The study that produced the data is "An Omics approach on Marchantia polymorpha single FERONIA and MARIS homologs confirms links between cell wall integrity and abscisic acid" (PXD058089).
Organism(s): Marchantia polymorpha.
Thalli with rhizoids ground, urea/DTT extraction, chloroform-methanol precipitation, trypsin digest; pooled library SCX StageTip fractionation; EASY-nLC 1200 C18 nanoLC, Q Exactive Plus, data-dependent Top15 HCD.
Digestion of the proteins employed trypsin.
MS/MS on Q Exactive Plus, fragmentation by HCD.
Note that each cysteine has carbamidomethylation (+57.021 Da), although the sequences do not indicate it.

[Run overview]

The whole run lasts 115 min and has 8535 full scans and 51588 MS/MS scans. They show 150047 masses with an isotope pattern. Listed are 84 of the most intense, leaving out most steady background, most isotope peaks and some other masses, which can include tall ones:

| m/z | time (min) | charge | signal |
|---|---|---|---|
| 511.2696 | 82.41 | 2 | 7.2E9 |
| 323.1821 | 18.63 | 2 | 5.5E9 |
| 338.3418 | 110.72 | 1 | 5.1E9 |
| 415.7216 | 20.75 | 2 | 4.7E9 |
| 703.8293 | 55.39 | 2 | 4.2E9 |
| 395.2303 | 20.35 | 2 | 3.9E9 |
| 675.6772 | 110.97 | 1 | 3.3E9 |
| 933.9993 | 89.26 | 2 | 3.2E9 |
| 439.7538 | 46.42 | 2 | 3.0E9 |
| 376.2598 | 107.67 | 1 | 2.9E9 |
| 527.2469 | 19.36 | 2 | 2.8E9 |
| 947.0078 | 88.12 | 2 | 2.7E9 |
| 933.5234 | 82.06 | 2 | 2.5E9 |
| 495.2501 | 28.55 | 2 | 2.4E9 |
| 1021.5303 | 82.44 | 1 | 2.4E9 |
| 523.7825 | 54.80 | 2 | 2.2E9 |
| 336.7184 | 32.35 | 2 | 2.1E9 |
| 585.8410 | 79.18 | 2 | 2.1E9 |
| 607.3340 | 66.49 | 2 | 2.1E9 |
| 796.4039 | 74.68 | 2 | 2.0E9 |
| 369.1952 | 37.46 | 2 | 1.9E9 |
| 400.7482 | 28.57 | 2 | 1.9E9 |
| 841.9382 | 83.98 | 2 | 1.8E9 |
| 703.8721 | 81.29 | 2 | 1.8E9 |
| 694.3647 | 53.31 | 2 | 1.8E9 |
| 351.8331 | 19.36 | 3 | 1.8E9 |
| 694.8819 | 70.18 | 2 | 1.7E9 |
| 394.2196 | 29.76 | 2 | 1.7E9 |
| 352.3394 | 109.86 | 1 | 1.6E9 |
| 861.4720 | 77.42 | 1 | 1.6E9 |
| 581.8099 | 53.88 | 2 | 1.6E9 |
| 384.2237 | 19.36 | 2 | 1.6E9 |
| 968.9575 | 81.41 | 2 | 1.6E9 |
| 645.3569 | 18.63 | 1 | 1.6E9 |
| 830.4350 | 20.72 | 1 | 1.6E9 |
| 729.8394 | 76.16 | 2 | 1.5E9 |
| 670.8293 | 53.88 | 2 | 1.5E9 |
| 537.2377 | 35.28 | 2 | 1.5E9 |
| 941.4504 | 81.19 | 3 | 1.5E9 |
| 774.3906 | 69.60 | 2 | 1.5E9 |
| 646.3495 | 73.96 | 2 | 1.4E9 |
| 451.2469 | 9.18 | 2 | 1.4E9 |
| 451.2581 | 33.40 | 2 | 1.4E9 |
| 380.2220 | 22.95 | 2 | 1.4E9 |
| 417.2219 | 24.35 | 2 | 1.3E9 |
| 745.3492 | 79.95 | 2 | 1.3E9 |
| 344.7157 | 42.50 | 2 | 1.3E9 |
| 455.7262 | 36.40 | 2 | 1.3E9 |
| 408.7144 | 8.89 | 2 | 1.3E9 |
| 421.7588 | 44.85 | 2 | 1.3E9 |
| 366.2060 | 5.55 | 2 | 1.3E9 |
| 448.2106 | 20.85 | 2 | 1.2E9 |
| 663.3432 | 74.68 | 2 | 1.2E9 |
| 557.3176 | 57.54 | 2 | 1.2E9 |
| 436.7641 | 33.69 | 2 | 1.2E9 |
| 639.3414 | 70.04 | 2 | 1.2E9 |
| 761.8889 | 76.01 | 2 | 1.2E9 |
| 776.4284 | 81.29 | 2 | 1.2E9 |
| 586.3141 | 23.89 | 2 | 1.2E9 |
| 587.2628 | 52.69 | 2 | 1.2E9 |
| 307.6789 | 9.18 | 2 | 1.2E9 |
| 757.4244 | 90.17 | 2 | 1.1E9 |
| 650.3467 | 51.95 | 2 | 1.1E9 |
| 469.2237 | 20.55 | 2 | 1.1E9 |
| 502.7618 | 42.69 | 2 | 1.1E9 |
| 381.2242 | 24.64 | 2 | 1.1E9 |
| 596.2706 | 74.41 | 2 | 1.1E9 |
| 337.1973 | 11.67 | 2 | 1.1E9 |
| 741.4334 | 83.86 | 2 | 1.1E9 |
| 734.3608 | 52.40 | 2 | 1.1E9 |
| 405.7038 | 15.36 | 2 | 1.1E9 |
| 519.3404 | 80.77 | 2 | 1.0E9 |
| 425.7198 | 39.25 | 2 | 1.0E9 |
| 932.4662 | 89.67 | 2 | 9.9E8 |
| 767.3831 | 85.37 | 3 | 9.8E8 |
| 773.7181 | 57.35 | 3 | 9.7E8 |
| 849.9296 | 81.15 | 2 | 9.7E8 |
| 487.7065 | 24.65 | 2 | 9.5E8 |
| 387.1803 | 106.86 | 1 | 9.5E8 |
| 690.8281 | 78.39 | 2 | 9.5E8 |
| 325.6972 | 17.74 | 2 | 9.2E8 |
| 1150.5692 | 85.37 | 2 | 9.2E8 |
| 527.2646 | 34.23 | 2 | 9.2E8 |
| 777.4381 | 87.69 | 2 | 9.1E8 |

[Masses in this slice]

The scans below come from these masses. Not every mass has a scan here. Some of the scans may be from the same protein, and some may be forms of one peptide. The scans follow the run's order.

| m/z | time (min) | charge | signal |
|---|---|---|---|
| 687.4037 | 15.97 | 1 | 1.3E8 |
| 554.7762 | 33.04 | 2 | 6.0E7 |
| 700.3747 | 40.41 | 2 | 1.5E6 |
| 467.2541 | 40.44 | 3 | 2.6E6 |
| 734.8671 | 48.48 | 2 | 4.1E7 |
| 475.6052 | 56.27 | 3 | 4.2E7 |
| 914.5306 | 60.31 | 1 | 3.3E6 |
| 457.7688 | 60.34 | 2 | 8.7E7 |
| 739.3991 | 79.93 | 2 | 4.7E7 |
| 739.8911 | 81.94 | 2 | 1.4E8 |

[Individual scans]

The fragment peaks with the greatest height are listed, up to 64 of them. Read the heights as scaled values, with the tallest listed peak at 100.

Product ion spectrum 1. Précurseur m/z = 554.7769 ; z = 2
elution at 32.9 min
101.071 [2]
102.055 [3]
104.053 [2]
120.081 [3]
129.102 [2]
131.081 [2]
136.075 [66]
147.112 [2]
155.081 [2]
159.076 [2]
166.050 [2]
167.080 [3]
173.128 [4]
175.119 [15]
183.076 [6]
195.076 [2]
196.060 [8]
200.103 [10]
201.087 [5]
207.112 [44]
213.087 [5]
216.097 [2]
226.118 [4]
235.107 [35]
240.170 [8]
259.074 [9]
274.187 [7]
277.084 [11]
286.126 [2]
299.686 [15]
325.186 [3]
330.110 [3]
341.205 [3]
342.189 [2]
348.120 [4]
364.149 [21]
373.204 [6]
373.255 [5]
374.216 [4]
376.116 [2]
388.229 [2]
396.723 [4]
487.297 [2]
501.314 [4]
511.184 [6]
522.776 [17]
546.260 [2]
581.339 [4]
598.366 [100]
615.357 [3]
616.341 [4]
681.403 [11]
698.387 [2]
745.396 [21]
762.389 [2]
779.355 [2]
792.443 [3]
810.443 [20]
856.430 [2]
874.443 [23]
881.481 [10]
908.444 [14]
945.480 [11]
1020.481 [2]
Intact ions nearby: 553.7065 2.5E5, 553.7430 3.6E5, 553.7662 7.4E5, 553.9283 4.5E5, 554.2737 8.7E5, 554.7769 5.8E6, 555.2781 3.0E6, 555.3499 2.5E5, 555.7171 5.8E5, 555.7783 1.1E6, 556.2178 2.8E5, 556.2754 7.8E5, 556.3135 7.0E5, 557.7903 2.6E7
What each peak is:
y1 +R 175.12
y2 +V 274.19
y3 +V 373.26
y4 +Q 501.31
y5 +P 598.37
y5++ 299.69
y6 +M(ox) 745.40
y6++ 373.20
y7 +E 874.44
y8 +A 945.48
b2 +YA 235.11
b3 +E 364.15
b4 +M(ox) 511.18
y5-NH3 581.34
y6-CH4SO 681.40
y6-CH4SO++ 341.21
y7-CH4SO 810.44
y7-H2O 856.43
y8-CH4SO 881.48
a2 207.11
prec-CH4SO++ 522.78
prec-NH3++ 546.26
int AE-H2O 183.08
int AE 201.09
int PQ 226.12
int EM(ox)-H2O 259.07
int EM(ox) 277.08
int PQV 325.19
int AEM(ox)-H2O 330.11
int AEM(ox) 348.12
imm(Q) 101.07
imm(E) 102.06
imm(M) 104.05
imm(Y) 136.08
Ranking:
- YAEM(ox)PQVVR: 0.99

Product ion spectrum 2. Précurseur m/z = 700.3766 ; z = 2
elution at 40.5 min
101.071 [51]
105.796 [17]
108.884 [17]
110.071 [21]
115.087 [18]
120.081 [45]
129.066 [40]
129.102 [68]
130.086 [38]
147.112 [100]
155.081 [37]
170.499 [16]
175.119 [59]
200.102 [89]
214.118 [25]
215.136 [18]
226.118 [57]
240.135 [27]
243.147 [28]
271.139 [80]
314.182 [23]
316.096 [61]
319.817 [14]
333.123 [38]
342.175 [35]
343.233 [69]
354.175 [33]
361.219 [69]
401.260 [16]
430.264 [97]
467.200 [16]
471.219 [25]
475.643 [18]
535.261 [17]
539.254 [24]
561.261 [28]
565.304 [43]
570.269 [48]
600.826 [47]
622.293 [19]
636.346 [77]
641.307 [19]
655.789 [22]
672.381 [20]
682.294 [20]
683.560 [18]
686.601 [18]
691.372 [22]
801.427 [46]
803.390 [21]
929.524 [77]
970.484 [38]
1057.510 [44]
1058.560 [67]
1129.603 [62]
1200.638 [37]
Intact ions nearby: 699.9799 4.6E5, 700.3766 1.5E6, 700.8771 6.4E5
What each peak is:
y1 +K 147.11
y3 +PV 343.23
y4 +S 430.26
y6 +LE 672.38
y7 +E 801.43
y8 +K 929.52
y9 +E 1058.56
y10 +A 1129.60
y10++ 565.30
y11 +A 1200.64
y11++ 600.83
y12++ +A 636.35
b2 +GA 129.07
b3 +A 200.10
b4 +A 271.14
b5 +A 342.18
b6 +E 471.22
b10 970.48
b11 +S 1057.51
y1-H2O 129.10
y1-NH3 130.09
a2 101.07
a5 314.18
prec-H2O++ 691.37
int AAA 214.12
Ranking:
- GAAAAEKELESPVK: 0.99

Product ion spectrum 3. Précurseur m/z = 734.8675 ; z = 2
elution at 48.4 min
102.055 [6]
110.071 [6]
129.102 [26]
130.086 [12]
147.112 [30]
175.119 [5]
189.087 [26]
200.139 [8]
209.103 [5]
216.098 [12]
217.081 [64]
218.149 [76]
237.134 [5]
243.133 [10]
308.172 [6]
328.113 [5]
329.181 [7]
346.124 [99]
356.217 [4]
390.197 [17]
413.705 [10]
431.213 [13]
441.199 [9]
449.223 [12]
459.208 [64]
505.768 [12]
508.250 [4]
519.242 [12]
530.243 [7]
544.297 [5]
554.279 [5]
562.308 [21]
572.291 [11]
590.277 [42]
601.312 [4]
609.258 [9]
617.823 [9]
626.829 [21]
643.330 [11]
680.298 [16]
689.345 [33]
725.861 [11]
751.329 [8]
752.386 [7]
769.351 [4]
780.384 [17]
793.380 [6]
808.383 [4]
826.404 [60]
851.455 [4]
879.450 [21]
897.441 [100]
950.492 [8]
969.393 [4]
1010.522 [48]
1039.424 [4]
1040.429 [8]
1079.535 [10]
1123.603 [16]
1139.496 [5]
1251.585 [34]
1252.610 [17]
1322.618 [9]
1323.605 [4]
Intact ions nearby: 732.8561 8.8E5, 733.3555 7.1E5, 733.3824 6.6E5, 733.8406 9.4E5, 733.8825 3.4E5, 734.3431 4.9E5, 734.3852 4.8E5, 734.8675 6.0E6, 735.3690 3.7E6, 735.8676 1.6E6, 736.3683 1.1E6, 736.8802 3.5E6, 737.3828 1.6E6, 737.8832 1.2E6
What each peak is:
y1 +K 147.11
y2 +A 218.15
y4 +GD 390.20
y5 +E 519.24
y6 +A 590.28
y7 +V 689.35
y8 +H 826.40
y8++ 413.71
y9 +A 897.44
y9++ 449.22
y10 +I 1010.52
y10++ 505.77
y11 +L 1123.60
y11++ 562.31
y12++ +E 626.83
b2 +SE 217.08
b3 +E 346.12
b4 +L 459.21
b5 +I 572.29
b6 +A 643.33
b7 +H 780.38
b8 +V 879.45
b9 +A 950.49
b10 +E 1079.54
b12 +GD 1251.59
b13 +A 1322.62
y1-H2O 129.10
y1-NH3 130.09
y2-H2O 200.14
y12-H2O++ 617.82
b3-H2O 328.11
b4-H2O 441.20
b5-H2O 554.28
a2 189.09
a4 431.21
a5 544.30
a8 851.46
prec-H2O++ 725.86
int AH 209.10
int HV 237.13
int EL 243.13
int AHV 308.17
int ELI 356.22
imm(E) 102.06
imm(H) 110.07
Ranking:
- SEELIAHVAEGDAK: 0.99

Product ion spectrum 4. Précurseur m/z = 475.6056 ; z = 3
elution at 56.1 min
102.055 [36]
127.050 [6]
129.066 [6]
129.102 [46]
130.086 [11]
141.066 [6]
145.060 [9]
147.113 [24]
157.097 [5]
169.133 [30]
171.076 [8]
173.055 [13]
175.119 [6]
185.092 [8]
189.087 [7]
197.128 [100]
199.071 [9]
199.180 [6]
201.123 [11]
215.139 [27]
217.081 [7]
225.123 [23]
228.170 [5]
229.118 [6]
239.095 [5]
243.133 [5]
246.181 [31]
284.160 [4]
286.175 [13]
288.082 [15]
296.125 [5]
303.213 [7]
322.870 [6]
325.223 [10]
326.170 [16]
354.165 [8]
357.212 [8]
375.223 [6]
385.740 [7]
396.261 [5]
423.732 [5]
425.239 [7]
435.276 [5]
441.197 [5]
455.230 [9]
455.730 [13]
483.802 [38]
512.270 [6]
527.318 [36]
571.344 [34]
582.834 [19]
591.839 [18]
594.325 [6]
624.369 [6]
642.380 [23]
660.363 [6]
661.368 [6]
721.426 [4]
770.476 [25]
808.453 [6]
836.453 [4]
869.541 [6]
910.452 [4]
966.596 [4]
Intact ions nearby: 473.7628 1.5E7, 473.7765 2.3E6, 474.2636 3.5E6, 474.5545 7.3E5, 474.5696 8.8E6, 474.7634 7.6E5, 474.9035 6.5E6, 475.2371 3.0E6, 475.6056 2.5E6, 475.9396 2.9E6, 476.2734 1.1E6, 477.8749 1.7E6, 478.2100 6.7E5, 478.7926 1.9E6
What each peak is:
y1 +K 147.11
y2 +V 246.18
y3 +E 375.22
y5 +PV 571.34
y5++ 286.18
y6 +A 642.38
y7 +K 770.48
y7++ 385.74
y8 +V 869.54
y8++ 435.28
y9 +P 966.60
y9++ 483.80
y10++ +S 527.32
y11++ +E 591.84
b2 +EL 243.13
y1-H2O 129.10
y1-NH3 130.09
y2-H2O 228.17
y3-H2O 357.21
y6-H2O 624.37
y11-H2O++ 582.83
b2-H2O 225.12
b3-H2O 354.17
b4-H2O 441.20
b8-H2O 836.45
a1 102.06
a2 215.14
int SP-CO 157.10
int PV-CO 169.13
int SP 185.09
int ES-CO 189.09
int PV 197.13
int ES-H2O 199.07
int VE-CO 201.12
int ES 217.08
int VE 229.12
int SPV 284.16
int PVK 325.22
int PVE 326.17
int PVKA 396.26
int PVEV 425.24
Ranking:
- ELESPVKAPVEVK: 0.99

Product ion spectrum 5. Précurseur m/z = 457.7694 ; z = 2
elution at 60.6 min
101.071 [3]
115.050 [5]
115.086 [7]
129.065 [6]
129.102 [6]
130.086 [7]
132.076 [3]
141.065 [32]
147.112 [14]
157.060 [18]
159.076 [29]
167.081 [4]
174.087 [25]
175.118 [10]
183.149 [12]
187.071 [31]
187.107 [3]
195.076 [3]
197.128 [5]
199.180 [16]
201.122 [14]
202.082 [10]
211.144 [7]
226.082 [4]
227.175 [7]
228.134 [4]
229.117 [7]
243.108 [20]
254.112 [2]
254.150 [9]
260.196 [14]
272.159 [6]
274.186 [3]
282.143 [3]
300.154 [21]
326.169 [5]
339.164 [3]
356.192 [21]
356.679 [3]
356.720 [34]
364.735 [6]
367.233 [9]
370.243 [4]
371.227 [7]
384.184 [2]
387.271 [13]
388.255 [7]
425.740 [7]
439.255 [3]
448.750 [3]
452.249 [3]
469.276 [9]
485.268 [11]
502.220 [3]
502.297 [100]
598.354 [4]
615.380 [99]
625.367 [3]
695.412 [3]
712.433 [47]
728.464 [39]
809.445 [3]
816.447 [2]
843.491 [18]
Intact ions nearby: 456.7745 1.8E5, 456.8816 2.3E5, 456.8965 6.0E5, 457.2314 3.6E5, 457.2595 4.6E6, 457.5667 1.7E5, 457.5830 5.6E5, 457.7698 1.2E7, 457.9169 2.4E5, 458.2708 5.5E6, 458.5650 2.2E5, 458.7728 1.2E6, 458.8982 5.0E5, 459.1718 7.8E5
What each peak is:
y1 +K 147.11
y2 +L 260.20
y3 +Q 388.26
y4 +N 502.30
y5 +L 615.38
y6 +L 728.46
y6++ 364.74
y7 +D 843.49
b2 +AD 187.07
b3 +L 300.15
y1-H2O 129.10
y1-NH3 130.09
y3-H2O 370.24
y3-NH3 371.23
y4-NH3 485.27
y5-NH3 598.35
b3-H2O 282.14
a2 159.08
a3 272.16
int LL-CO 199.18
int DL-CO 201.12
int LL 227.18
int LN 228.13
int DL 229.12
int NQ 243.11
int LNQ 356.19
int LLNQ 469.28
imm(Q) 101.07
Ranking:
- ADLLNQLK: 0.99

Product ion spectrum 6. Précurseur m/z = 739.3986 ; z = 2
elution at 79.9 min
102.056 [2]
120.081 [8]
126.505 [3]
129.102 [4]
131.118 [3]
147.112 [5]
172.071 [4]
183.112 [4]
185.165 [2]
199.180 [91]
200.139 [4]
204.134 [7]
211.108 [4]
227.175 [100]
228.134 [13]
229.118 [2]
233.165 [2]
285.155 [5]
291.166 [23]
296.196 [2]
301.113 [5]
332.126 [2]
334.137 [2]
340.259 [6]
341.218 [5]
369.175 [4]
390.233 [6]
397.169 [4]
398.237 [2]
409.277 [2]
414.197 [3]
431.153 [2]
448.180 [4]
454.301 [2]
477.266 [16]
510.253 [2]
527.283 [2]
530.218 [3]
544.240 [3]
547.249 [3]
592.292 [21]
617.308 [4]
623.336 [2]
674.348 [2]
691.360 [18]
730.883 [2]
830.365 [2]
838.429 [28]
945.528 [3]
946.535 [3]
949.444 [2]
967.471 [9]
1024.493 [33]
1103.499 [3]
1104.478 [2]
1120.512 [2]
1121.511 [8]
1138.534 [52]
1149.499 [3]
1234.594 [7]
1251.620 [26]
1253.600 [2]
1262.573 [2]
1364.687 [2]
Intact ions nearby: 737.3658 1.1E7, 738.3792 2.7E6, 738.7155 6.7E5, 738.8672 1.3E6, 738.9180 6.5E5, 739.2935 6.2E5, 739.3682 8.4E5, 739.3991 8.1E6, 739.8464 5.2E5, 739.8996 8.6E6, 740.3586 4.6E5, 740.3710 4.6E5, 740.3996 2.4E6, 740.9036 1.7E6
What each peak is:
y1 +K 147.11
y2 +G 204.13
y3 +S 291.17
y4 +V 390.23
y5 +S 477.27
y6 +D 592.29
y7 +V 691.36
y8 +F 838.43
y9 +E 967.47
y10 +G 1024.49
y11 +N 1138.53
y12 +I 1251.62
b2 +LL 227.18
b3 +I 340.26
b4 +N 454.30
y1-H2O 129.10
y11-NH3 1121.51
y12-NH3 1234.59
y12-H2O++ 617.31
b6-NH3 623.34
a2 199.18
prec-NH3++ 730.88
int NG 172.07
int IN-CO 200.14
int IN 228.13
int ING 285.16
int NGE 301.11
int GEF 334.14
int LIN 341.22
int LING 398.24
int INGE 414.20
int NGEF 448.18
imm(E) 102.06
imm(F) 120.08
Ranking:
- LLINGEFVDSVSGK: 0.99

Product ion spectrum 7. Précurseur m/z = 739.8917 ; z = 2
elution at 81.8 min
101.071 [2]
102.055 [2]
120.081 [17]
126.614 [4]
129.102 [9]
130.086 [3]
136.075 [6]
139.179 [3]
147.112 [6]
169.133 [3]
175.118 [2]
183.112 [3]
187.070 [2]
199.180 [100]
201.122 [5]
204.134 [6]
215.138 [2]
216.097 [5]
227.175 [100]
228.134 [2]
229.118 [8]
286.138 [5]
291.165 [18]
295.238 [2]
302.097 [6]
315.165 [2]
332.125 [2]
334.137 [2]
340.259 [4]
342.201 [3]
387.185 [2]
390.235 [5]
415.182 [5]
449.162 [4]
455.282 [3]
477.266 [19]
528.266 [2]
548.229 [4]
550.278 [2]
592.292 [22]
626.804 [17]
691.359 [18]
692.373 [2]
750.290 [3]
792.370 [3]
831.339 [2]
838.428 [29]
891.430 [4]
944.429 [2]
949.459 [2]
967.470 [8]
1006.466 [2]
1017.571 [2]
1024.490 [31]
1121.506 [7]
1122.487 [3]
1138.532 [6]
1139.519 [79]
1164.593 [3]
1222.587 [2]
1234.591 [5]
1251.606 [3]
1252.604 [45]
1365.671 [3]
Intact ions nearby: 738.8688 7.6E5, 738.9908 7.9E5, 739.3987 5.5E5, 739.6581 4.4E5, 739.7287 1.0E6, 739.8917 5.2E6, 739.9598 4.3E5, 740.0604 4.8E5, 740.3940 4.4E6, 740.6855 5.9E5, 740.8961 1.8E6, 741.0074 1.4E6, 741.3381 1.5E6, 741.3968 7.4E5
Against scan 6, the neutral mass is about 0.99 Da heavier. Shared peaks include that scan's y3, y4, y5, y6, y7, y8, y9 and y10. Shifted by that mass: scan 6's b4 to 455.28, y11 to 1139.52, y12 to 1252.60.
What each peak is:
y1 +K 147.11
y2 +G 204.13
y3 +S 291.17
y4 +V 390.24
y5 +S 477.27
y6 +D 592.29
y7 +V 691.36
y8 +F 838.43
y9 +E 967.47
y10 +G 1024.49
y11 +N(deam) 1139.52
y12 +I 1252.60
y12++ 626.80
b2 +LL 227.18
b3 +I 340.26
b4 +N(deam) 455.28
y1-H2O 129.10
y1-NH3 130.09
y9-H2O 949.46
y11-H2O 1121.51
y11-NH3 1122.49
y12-H2O 1234.59
a2 199.18
int GE 187.07
int IN(deam)-CO 201.12
int IN(deam) 229.12
int IN(deam)G 286.14
int N(deam)GE 302.10
int GEF 334.14
int LIN(deam) 342.20
int IN(deam)GE 415.18
int N(deam)GEF 449.16
imm(E) 102.06
imm(F) 120.08
Ranking:
- LLIN(deam)GEFVDSVSGK: 0.99

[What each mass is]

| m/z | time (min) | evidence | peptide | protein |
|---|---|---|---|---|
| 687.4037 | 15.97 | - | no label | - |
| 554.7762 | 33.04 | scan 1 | YAEM(ox)PQVVR | Aldehyde dehydrogenase domain-containing protein (A0A176W9A7) |
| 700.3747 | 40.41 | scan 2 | GAAAAEKELESPVK | Aldehyde dehydrogenase domain-containing protein (A0A176W9A7) |
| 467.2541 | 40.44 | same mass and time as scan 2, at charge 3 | GAAAAEKELESPVK | Aldehyde dehydrogenase domain-containing protein (A0A176W9A7) |
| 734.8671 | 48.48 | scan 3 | SEELIAHVAEGDAK | Aldehyde dehydrogenase domain-containing protein (A0A176W9A7) |
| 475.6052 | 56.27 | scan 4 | ELESPVKAPVEVK | Aldehyde dehydrogenase domain-containing protein (A0A176W9A7) |
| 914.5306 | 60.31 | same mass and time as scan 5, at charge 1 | ADLLNQLK | 60S ribosomal protein L35 (A0A176WJX3) |
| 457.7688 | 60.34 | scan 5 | ADLLNQLK | 60S ribosomal protein L35 (A0A176WJX3) |
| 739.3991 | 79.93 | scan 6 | LLINGEFVDSVSGK | Aldehyde dehydrogenase domain-containing protein (A0A176W9A7) |
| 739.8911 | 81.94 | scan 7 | LLIN(deam)GEFVDSVSGK | Aldehyde dehydrogenase domain-containing protein (A0A176W9A7) |

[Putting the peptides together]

- Scans 1, 2, 3, 4, 6 and 7: 5 peptides of Aldehyde dehydrogenase domain-containing protein (AXG93_3825s1230, A0A176W9A7). These scans cover residues 53-72, 76-89, 98-111 and 172-180 of its 554 residues.